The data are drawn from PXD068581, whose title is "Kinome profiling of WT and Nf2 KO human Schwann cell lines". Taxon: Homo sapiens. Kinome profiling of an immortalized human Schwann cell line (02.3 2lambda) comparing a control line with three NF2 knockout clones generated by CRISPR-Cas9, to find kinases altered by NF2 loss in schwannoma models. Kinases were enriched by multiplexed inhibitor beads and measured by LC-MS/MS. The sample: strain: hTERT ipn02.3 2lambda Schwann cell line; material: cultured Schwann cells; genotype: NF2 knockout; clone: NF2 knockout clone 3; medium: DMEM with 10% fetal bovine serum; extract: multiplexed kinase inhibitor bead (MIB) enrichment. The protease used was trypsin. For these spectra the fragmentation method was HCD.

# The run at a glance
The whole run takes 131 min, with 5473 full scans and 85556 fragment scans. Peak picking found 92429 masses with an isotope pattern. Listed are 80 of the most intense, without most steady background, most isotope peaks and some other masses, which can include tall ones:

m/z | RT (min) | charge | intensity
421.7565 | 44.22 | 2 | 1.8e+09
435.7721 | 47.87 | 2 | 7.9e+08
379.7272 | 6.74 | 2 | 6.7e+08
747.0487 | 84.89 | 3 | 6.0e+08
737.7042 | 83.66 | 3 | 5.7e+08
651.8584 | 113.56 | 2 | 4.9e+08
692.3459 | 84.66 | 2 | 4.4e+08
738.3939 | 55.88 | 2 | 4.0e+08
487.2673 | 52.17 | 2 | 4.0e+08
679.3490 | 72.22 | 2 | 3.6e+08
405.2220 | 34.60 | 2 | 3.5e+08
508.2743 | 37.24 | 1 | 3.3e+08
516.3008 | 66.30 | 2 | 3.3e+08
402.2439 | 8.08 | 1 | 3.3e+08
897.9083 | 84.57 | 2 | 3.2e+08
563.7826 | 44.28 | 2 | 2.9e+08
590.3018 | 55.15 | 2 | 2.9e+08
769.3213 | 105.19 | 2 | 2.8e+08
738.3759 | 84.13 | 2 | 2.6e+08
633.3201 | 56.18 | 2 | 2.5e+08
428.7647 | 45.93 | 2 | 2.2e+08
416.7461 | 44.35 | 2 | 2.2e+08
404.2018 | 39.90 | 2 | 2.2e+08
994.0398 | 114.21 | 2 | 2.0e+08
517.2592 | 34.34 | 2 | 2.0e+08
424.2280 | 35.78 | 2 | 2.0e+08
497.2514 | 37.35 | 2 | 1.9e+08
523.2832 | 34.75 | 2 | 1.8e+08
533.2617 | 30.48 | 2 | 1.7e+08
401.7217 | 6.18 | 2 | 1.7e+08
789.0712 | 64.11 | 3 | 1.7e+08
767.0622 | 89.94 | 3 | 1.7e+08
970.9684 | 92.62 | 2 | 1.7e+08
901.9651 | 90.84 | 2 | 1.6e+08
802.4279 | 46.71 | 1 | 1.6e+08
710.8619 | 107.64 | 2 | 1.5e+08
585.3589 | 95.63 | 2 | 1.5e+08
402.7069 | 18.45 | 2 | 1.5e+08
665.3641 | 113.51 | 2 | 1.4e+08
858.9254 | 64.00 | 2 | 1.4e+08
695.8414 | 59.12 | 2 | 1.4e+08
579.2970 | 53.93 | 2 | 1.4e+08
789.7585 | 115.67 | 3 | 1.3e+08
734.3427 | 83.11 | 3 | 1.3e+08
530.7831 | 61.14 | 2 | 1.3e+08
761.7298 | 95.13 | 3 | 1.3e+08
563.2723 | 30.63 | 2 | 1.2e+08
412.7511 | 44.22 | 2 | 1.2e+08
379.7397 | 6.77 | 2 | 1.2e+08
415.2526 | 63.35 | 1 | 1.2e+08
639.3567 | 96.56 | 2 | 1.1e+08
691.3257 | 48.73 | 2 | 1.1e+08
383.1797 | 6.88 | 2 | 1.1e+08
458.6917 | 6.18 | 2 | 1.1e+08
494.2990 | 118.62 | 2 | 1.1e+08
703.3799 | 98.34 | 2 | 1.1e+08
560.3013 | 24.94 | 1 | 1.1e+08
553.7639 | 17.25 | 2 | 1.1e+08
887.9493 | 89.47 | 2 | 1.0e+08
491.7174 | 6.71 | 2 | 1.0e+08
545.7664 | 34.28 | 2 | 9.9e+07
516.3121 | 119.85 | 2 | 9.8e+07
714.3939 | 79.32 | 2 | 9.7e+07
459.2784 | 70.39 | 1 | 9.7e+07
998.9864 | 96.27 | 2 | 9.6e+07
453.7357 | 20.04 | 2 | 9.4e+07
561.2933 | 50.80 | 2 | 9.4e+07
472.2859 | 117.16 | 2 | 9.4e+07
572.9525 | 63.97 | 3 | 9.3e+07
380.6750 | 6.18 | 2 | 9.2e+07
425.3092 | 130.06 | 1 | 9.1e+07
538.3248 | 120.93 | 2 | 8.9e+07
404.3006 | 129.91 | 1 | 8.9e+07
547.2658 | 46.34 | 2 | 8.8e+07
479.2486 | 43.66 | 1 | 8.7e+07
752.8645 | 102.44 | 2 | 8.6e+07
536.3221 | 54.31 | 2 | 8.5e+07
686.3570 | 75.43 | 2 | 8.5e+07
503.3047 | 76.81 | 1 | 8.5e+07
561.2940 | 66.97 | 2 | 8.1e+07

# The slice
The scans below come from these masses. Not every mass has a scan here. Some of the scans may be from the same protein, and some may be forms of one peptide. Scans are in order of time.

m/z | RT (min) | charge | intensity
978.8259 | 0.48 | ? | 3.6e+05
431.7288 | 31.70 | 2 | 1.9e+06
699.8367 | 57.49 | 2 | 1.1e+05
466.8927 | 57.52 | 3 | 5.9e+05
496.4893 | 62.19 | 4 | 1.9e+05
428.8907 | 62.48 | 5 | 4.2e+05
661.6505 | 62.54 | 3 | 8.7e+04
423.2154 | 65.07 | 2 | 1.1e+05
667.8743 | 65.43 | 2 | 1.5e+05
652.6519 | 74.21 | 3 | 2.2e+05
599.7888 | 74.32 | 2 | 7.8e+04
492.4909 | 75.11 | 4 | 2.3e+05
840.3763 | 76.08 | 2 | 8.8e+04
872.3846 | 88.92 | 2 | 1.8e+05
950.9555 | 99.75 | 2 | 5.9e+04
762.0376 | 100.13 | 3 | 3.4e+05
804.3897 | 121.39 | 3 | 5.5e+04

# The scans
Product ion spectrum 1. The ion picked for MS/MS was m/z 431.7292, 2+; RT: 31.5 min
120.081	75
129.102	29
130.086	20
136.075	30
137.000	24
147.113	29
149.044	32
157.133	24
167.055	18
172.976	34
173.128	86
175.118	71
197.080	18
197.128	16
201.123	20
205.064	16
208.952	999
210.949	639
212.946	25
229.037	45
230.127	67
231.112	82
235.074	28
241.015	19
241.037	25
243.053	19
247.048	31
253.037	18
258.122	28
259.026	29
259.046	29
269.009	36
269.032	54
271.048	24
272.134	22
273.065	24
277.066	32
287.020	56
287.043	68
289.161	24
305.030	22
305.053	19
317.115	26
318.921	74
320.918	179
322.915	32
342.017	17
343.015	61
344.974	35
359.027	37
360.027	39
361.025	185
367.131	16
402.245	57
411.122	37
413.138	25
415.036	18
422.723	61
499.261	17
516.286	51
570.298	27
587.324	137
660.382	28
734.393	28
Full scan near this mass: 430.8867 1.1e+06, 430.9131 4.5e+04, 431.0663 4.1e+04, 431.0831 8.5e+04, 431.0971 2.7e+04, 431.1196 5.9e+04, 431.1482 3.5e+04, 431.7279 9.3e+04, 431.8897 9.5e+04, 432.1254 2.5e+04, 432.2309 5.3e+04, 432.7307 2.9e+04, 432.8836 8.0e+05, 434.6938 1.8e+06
Possible identities:
1) QFANLNR, probability 0.90
Source protein: Focal adhesion kinase 1 (PTK2, Q05397)
Ion assignments: imm(F) = 120.081 | y1 = 175.118 | b2-H2O = 258.122 | y2-NH3 = 272.134 | y2 = 289.161 | y3 = 402.245 | precursor-H2O²⁺ = 422.723 | y4-NH3 = 499.261 | y4 = 516.286 | y5-NH3 = 570.298 | y5 = 587.324 | y6 = 734.393

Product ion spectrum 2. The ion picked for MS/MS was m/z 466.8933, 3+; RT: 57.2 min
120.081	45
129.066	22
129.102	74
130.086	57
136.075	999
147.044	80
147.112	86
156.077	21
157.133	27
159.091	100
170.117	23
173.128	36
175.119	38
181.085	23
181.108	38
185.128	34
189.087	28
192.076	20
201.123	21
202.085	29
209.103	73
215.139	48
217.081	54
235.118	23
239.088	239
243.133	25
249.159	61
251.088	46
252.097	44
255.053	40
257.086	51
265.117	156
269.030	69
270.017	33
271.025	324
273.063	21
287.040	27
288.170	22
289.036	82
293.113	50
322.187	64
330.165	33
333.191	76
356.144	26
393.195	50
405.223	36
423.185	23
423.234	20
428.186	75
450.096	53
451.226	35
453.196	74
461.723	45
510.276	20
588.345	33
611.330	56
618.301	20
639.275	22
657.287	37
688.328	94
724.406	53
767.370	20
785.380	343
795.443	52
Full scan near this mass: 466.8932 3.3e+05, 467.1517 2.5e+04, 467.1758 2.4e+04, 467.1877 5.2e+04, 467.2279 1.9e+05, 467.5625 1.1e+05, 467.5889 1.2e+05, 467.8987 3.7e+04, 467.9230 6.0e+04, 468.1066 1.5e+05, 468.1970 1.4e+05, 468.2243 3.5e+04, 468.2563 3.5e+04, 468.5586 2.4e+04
Possible identities:
1) YELAHPPEEWK, probability 0.99
Source protein: Focal adhesion kinase 1 (PTK2, Q05397)
Ion assignments: y1-H2O = 129.102 | y1-NH3 = 130.086 | imm(Y) = 136.075 | y1 = 147.112 | int. LA-CO = 157.133 | imm(W) = 159.091 | int. AH-CO = 181.108 | int. LA = 185.128 | int. AH = 209.103 | int. EL-CO = 215.139 | int. HP = 235.118 | int. EL = 243.133 | a2 = 265.117 | b2 = 293.113 | int. LAH = 322.187 | y2 = 333.191 | int. PEE = 356.144 | y6²⁺ = 393.195 | int. ELAH = 451.226 | int. PPEE = 453.196 | y7²⁺ = 461.723 | y10²⁺ = 618.301 | int. PPEEW = 639.275 | y5 = 688.328 | y6-H2O = 767.370 | y6 = 785.380

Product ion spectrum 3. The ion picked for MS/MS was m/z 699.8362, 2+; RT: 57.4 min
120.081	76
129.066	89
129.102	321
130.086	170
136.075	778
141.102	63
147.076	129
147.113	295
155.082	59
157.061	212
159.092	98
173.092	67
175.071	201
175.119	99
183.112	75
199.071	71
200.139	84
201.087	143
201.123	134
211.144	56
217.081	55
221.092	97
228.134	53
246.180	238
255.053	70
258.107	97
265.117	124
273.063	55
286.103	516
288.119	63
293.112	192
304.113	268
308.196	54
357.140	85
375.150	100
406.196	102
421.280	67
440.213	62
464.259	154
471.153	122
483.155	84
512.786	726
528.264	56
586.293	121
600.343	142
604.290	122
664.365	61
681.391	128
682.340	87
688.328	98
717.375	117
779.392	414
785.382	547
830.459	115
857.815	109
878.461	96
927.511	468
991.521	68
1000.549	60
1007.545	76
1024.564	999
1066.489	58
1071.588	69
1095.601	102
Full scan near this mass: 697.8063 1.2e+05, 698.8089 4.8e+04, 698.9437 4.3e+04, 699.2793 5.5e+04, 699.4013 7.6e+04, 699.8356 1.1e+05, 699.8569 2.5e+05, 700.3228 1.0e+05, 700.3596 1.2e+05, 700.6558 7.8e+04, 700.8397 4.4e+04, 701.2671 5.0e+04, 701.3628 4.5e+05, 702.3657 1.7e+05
Same neutral mass as scan 2, in a different charge state and at about the same time. Shared peaks include scan 2's b2, y1, y5 and y6.
Possible identities:
1) YELAHPPEEWK, probability 0.99
Source protein: Focal adhesion kinase 1 (PTK2, Q05397)
Ion assignments: y1-H2O = 129.102 | y1-NH3 = 130.086 | imm(Y) = 136.075 | y1 = 147.113 | imm(W) = 159.092 | a2 = 265.117 | b2 = 293.112 | b3 = 406.196 | y5 = 688.328 | y6 = 785.382 | b9 = 1066.489

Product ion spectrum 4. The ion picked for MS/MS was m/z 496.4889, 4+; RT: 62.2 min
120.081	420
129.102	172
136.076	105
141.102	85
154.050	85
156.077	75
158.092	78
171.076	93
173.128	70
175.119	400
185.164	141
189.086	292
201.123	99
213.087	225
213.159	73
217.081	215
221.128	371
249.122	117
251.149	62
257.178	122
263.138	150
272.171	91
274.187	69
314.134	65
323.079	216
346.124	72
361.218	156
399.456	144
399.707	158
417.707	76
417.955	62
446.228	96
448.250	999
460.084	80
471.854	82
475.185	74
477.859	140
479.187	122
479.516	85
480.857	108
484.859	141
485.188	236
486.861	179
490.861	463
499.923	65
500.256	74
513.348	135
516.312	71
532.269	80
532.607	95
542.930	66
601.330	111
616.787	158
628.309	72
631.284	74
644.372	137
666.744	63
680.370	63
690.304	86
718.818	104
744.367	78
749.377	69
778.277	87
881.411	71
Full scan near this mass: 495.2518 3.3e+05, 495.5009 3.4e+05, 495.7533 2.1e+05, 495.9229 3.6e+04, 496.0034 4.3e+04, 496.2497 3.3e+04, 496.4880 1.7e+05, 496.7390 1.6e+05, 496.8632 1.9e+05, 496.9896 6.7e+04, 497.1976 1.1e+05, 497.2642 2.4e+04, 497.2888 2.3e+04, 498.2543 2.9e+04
Possible identities:
1) SEEVHWLHVDM[Oxidation]GVSSVR, probability 0.99
Source protein: Focal adhesion kinase 1 (PTK2, Q05397)
Ion assignments: y1-NH3 = 158.092 | y1 = 175.119 | a2 = 189.086 | b2 = 217.081 | y2 = 274.187 | b3 = 346.124 | y3 = 361.218 | y4 = 448.250 | b10²⁺ = 616.787 | b11²⁺ = 690.304 | b12²⁺ = 718.818 | b7 = 881.411

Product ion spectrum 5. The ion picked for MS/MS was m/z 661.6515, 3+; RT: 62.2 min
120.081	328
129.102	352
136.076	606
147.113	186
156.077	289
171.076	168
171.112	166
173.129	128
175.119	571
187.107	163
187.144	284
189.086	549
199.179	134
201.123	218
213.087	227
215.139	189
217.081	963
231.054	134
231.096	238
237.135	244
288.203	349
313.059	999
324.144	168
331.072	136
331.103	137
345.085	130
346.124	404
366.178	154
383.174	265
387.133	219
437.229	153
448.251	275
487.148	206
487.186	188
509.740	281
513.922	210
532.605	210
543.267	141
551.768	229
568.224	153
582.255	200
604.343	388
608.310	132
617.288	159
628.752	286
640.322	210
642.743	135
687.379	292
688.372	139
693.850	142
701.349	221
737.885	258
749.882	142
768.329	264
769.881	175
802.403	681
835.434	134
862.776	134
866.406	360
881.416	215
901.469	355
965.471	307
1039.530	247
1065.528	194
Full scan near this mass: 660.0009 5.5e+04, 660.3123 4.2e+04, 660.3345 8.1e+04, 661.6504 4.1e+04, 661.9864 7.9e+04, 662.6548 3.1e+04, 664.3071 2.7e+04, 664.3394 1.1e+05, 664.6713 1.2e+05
The same neutral mass as scan 4, in a different charge state and at about the same time. Recurring here: scan 4's b2, b3, b7, y1 and y4.
Possible identities:
1) SEEVHWLHVDM[Oxidation]GVSSVR, probability 0.99
Source protein: Focal adhesion kinase 1 (PTK2, Q05397)
Ion assignments: y1 = 175.119 | a2 = 189.086 | b2 = 217.081 | b3 = 346.124 | int. EVH = 366.178 | int. HWL = 437.229 | y4 = 448.251 | b8²⁺ = 509.740 | y10²⁺ = 551.768 | b5 = 582.255 | y6 = 604.343 | y11²⁺ = 608.310 | precursor-CH4SO³⁺ = 640.322 | y7-CH4SO = 687.379 | y12²⁺ = 701.349 | y13-CH4SO²⁺ = 737.885 | b6 = 768.329 | y13²⁺ = 769.881 | y8-CH4SO = 802.403 | y8 = 866.406 | b7 = 881.416 | y9-CH4SO = 901.469 | y9 = 965.471

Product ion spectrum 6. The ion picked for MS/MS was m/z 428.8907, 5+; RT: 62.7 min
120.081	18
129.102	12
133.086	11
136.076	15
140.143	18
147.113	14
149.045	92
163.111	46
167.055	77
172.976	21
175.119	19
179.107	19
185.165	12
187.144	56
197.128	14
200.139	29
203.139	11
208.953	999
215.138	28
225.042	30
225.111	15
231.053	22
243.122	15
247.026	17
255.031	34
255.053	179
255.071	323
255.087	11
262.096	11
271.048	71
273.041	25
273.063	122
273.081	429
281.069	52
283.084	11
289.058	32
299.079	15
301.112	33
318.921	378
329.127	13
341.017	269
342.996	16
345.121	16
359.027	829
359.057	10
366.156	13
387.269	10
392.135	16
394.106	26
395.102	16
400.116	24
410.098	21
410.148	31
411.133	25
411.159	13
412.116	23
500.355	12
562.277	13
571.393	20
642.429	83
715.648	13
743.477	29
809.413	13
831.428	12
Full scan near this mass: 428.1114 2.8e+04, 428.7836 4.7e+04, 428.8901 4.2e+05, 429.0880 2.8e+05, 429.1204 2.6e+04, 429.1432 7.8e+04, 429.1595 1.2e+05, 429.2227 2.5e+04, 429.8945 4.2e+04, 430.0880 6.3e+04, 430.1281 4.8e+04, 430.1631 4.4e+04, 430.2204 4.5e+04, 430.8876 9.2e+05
Possible identities: not identified

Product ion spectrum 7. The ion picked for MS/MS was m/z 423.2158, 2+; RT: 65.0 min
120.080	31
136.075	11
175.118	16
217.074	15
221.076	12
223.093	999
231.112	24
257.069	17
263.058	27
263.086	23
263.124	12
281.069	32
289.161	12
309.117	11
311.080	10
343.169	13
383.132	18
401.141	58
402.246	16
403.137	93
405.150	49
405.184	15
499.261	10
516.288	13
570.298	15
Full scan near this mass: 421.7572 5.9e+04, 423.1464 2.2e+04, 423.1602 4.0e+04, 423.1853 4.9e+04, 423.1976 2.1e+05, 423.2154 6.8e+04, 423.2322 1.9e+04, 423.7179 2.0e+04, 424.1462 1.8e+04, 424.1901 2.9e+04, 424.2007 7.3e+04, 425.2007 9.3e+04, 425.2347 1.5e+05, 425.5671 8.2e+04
Compared with scan 1, this peptide measures about 17.03 Da lighter. The peaks in common include scan 1's y1, y2, y3 and y4.
Possible identities:
1) [Gln->pyro-Glu]-QFANLNR, probability 0.90
Source protein: Focal adhesion kinase 1 (PTK2, Q05397)
Ion assignments: imm(F) = 120.080 | y1 = 175.118 | a2 = 231.112 | y2 = 289.161 | y3 = 402.246 | y4-NH3 = 499.261 | y4 = 516.288 | y5-NH3 = 570.298

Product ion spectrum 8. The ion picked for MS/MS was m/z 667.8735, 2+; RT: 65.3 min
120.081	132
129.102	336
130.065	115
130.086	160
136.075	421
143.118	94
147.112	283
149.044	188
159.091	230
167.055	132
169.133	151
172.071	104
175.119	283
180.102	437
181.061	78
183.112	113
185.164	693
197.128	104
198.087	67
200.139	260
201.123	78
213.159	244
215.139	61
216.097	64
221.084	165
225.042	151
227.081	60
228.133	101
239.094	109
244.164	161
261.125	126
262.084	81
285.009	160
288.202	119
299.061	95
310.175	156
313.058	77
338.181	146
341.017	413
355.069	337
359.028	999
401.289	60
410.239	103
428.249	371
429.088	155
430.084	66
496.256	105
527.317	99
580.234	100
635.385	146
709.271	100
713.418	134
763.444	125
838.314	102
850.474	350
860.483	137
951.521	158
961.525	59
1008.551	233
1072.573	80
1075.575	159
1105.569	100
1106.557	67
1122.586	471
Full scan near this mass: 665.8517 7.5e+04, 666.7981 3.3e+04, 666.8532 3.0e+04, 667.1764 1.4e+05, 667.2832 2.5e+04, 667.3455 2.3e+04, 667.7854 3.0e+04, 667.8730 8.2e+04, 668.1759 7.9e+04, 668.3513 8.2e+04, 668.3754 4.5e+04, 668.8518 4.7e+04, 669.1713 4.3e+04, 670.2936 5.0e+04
Possible identities:
1) LVNGTSQSFIIR, probability 0.99
Source protein: Focal adhesion kinase 1 (PTK2, Q05397)
Ion assignments: imm(F) = 120.081 | y1 = 175.119 | a2 = 185.164 | b2 = 213.159 | y2 = 288.202 | b3-NH3 = 310.175 | y3 = 401.289 | y5 = 635.385 | y6 = 763.444 | y7 = 850.474 | y8 = 951.521 | y9 = 1008.551 | y10-NH3 = 1105.569 | y10 = 1122.586

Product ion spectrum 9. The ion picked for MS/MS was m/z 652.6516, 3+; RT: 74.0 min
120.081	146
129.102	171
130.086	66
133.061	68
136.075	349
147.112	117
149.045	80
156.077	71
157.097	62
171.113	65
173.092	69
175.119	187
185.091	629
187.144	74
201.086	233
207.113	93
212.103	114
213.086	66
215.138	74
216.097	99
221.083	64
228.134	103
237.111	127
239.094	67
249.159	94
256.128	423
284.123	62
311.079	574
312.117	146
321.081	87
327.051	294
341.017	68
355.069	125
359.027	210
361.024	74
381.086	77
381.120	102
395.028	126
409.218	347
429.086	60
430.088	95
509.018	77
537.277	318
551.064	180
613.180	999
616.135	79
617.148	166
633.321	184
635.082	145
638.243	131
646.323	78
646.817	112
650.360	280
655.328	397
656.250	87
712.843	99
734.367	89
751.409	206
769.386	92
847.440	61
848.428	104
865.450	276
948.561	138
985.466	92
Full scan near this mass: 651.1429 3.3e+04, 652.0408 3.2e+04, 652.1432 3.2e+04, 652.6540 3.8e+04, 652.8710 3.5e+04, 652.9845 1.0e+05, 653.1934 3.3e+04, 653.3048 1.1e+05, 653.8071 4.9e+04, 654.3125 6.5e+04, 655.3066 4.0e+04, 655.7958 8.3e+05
Possible identities:
1) [Acetyl]-AAAYLDPNLNHTPNSSTK, probability 0.99
Source protein: Focal adhesion kinase 1 (PTK2, Q05397)
Ion assignments: y1-H2O = 129.102 | y1-NH3 = 130.086 | imm(Y) = 136.075 | y1 = 147.112 | a2 = 157.097 | b2 = 185.091 | a3 = 228.134 | b3 = 256.128 | y6 = 633.321 | y12-H2O²⁺ = 646.323 | y12-NH3²⁺ = 646.817 | y12²⁺ = 655.328 | y13²⁺ = 712.843 | y7 = 734.367 | y14²⁺ = 769.386 | y9 = 985.466

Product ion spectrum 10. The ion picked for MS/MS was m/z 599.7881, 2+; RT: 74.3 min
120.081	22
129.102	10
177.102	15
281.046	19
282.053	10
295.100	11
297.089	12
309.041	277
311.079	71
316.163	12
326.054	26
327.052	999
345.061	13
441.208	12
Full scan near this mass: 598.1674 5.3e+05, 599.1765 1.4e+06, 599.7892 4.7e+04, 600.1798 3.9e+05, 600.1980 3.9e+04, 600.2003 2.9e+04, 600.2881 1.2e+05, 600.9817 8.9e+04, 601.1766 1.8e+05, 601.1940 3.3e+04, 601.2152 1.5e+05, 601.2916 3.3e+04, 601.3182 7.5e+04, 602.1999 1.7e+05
Possible identities:
1) GFLNQFTEDK, probability 0.60
Source protein: Focal adhesion kinase 1 (PTK2, Q05397), if the peptide is right
Ion assignments: imm(F) = 120.081 | y1-H2O = 129.102 | a2 = 177.102 | y7²⁺ = 441.208

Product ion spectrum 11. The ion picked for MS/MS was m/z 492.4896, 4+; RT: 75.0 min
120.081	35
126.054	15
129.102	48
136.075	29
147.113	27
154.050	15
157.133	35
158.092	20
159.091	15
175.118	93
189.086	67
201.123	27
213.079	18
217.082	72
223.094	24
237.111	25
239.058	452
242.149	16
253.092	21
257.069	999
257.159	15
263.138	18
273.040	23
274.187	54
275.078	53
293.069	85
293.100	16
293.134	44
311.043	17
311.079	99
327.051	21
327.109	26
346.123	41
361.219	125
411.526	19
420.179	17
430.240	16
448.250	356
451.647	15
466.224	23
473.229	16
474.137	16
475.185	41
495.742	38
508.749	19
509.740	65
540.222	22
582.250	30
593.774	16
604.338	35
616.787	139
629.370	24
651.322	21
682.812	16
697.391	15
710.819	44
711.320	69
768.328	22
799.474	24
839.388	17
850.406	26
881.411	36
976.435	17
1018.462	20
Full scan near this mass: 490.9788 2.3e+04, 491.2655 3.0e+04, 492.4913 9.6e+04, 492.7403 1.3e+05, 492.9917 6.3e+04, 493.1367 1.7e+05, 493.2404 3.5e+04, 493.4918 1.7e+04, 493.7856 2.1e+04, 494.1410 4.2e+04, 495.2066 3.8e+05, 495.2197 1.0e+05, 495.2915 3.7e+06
Relative to scan 4, this peptide measures about 16.00 Da lighter. Recurring here: scan 4's b2, b3, b7, b10²⁺, y1, y2, y3 and y4. Shifted by that mass, divided by the ion's charge: scan 4's b12²⁺ to 710.819.
Possible identities:
1) SEEVHWLHVDMGVSSVR, probability 0.99
Source protein: Focal adhesion kinase 1 (PTK2, Q05397)
Ion assignments: y1-NH3 = 158.092 | imm(W) = 159.091 | y1 = 175.118 | a2 = 189.086 | b2 = 217.082 | y2-NH3 = 257.159 | y2 = 274.187 | b3 = 346.123 | y3 = 361.219 | b10³⁺ = 411.526 | y4-H2O = 430.240 | y4 = 448.250 | b8²⁺ = 509.740 | b5 = 582.250 | y6 = 604.338 | b10²⁺ = 616.787 | b12²⁺ = 710.819 | b12²⁺ M+1 = 711.320 | b6 = 768.328 | y8 = 850.406 | b7 = 881.411 | b8 = 1018.462

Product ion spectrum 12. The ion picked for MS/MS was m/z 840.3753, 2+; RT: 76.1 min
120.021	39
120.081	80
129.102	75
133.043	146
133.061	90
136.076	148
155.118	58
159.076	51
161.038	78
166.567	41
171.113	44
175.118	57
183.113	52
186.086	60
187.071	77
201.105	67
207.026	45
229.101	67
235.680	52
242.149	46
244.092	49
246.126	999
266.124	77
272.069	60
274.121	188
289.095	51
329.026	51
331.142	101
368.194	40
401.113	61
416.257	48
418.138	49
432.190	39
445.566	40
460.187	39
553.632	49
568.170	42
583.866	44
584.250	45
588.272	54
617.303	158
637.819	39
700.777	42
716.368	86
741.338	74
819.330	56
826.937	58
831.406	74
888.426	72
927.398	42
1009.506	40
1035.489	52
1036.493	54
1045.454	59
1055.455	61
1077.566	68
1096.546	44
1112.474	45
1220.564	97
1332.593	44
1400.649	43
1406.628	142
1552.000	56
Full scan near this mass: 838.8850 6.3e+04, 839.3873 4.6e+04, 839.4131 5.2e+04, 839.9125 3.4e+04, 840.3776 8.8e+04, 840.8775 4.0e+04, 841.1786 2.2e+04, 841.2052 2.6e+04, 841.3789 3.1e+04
Possible identities:
1) C[Carbamidomethyl]IGEGQFGDVHQGIY, probability 0.99
Source protein: Focal adhesion kinase 1 (PTK2, Q05397)
Ion assignments: imm(F) = 120.081 | a1 = 133.043 | imm(Y) = 136.076 | int. GE-CO = 159.076 | int. IG = 171.113 | int. GQ = 186.086 | int. GE = 187.071 | int. GEG = 244.092 | a2 = 246.126 | int. HQ = 266.124 | b2 = 274.121 | b3 = 331.142 | a4 = 432.190 | b4 = 460.187 | y5 = 617.303 | y6 = 716.368 | y7 = 831.406 | y8 = 888.426 | y9 = 1035.489 | y9 M+1 = 1036.493 | y11 = 1220.564 | y12-NH3 = 1332.593 | y13 = 1406.628

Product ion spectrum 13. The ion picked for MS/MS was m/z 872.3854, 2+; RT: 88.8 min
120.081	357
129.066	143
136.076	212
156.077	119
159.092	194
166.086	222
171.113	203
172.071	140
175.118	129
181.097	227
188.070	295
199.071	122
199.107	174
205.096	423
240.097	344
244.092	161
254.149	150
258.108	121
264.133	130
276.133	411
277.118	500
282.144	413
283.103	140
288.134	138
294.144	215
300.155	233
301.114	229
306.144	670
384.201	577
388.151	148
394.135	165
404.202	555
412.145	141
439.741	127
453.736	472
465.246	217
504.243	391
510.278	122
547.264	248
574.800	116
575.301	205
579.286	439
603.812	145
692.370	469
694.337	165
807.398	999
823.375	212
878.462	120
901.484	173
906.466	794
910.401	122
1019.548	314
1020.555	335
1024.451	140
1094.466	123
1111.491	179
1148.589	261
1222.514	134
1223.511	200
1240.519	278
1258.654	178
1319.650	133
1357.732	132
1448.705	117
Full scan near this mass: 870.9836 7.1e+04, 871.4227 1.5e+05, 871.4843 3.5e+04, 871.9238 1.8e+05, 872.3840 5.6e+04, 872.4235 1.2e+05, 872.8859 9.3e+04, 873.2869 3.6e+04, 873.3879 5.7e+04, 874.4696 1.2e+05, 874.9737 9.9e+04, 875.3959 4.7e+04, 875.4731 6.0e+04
Possible identities:
1) VFHYFESNSEPTTW, probability 0.99
Source protein: Focal adhesion kinase 1 (PTK2, Q05397)
Ion assignments: imm(F) = 120.081 | imm(Y) = 136.076 | imm(W) = 159.092 | y1 = 205.096 | int. PTT-H2O = 282.144 | y2-H2O = 288.134 | int. PTT = 300.155 | y2 = 306.144 | b3 = 384.201 | y4 = 504.243 | b4 = 547.264 | b5 = 694.337 | b6 = 823.375 | b7 = 910.401 | b8 = 1024.451 | b9 = 1111.491 | b10-H2O = 1222.514 | b10-H2O M+1 = 1223.511 | b10 = 1240.519

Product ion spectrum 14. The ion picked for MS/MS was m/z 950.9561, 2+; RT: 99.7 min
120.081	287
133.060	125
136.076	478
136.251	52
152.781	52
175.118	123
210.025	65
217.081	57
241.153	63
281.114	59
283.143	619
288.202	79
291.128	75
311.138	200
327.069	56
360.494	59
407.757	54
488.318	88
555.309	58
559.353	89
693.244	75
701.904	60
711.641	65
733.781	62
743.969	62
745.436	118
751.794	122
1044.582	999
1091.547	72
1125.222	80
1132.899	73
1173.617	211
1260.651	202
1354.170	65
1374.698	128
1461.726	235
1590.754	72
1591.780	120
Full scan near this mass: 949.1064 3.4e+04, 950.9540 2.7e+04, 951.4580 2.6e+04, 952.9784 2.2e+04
Possible identities:
1) YFESNSEPTTWASIIR, probability 0.99
Source protein: Focal adhesion kinase 1 (PTK2, Q05397)
Ion assignments: imm(F) = 120.081 | imm(Y) = 136.076 | y1 = 175.118 | int. ES = 217.081 | a2 = 283.143 | y2 = 288.202 | b2 = 311.138 | y4 = 488.318 | y5 = 559.353 | y6 = 745.436 | y9 = 1044.582 | y10 = 1173.617 | y11 = 1260.651 | y12 = 1374.698 | y13 = 1461.726

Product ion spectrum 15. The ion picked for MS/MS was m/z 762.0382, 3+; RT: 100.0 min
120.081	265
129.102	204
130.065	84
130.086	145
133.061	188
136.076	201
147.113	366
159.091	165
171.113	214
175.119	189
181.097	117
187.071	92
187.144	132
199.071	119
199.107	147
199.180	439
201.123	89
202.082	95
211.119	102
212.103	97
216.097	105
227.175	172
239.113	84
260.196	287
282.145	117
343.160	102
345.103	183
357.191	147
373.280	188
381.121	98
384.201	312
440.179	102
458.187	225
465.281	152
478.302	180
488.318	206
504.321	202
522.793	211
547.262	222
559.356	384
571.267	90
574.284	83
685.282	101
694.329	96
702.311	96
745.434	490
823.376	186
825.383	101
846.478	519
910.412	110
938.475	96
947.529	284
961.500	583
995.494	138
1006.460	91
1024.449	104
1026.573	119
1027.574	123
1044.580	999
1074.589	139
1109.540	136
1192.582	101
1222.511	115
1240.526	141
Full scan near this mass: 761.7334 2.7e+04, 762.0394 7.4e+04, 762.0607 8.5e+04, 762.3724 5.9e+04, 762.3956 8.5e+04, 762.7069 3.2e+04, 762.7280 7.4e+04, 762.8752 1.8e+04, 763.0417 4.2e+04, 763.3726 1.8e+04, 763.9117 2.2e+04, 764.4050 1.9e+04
Compared with scan 14, this peptide measures about 383.20 Da heavier. The peaks in common include that scan's y1, y4, y5, y6 and y9. Shifted by that mass: scan 14's b2 to 694.329 (b5 here).
Possible identities:
1) VFHYFESNSEPTTWASIIR, probability 0.99
Source protein: Focal adhesion kinase 1 (PTK2, Q05397)
Ion assignments: imm(F) = 120.081 | imm(Y) = 136.076 | imm(W) = 159.091 | int. PT-CO = 171.113 | y1 = 175.119 | int. PT-H2O = 181.097 | int. PT = 199.107 | int. II-CO = 199.180 | int. SI = 201.123 | int. SN = 202.082 | int. II = 227.175 | b3 = 384.201 | int. YFE = 440.179 | y4 = 488.318 | y9²⁺ = 522.793 | b4 = 547.262 | y5 = 559.356 | b5 = 694.329 | y6 = 745.434 | b6 = 823.376 | y7 = 846.478 | b7 = 910.412 | y8 = 947.529 | b8 = 1024.449 | y9-H2O = 1026.573 | y9-H2O M+1 = 1027.574 | y9 = 1044.580 | b10-H2O = 1222.511 | b10 = 1240.526

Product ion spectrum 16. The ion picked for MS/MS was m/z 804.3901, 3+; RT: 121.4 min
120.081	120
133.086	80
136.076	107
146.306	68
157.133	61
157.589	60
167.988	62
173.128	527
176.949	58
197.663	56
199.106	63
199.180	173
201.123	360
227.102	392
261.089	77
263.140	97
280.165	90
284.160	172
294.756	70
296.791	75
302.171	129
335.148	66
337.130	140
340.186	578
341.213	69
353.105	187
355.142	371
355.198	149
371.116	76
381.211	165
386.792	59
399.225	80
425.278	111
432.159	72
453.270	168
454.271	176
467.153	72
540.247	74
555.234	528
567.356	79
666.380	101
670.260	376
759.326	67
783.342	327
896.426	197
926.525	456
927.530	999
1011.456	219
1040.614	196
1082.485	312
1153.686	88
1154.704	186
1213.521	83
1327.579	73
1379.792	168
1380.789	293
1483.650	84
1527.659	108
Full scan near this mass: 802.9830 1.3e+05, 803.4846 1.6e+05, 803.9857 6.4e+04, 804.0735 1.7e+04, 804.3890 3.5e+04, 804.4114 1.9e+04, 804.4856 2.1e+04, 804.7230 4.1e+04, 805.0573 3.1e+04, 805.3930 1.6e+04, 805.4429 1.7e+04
Possible identities:
1) TVTAPSLTIAENMADLIDGYC[Carbamidomethyl]R, probability 0.99
Source protein: Focal adhesion kinase 1 (PTK2, Q05397)
Ion assignments: imm(Y) = 136.076 | a2 = 173.128 | b2 = 201.123 | b3-H2O = 284.160 | b3 = 302.171 | y2 = 335.148 | b4-H2O = 355.198 | int. PSLT = 399.225 | y4 = 555.234 | y5 = 670.260 | y6 = 783.342 | y7 = 896.426 | y8 = 1011.456 | y9 = 1082.485 | y10 = 1213.521 | y11 = 1327.579 | y13 = 1527.659

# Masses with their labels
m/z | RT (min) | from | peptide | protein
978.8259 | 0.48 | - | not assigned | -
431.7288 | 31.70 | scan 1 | QFANLNR | PTK2
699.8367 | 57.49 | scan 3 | YELAHPPEEWK | PTK2
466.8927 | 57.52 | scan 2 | YELAHPPEEWK | PTK2
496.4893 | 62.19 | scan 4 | SEEVHWLHVDM[Oxidation]GVSSVR | PTK2
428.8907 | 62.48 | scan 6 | not assigned | -
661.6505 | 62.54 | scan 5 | SEEVHWLHVDM[Oxidation]GVSSVR | PTK2
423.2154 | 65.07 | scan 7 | [Gln->pyro-Glu]-QFANLNR | PTK2
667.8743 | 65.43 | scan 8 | LVNGTSQSFIIR | PTK2
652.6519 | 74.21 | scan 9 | [Acetyl]-AAAYLDPNLNHTPNSSTK | PTK2
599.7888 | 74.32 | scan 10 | GFLNQFTEDK (uncertain) | PTK2, if the peptide is right
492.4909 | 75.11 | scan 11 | SEEVHWLHVDMGVSSVR | PTK2
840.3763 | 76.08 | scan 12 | C[Carbamidomethyl]IGEGQFGDVHQGIY | PTK2
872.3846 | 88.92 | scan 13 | VFHYFESNSEPTTW | PTK2
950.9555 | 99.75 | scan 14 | YFESNSEPTTWASIIR | PTK2
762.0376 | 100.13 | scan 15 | VFHYFESNSEPTTWASIIR | PTK2
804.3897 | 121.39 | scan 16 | TVTAPSLTIAENMADLIDGYC[Carbamidomethyl]R | PTK2

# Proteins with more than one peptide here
- Scans 1, 2, 3, 4, 5, 7, 8, 9, 11, 12, 13, 14, 15 and 16: 10 peptides of Focal adhesion kinase 1 (PTK2, Q05397). These scans cover residues 2-19, 39-57, 92-108, 111-121, 230-236, 328-361 and 427-441 of its 1052 residues. Scan 10 may belong here too.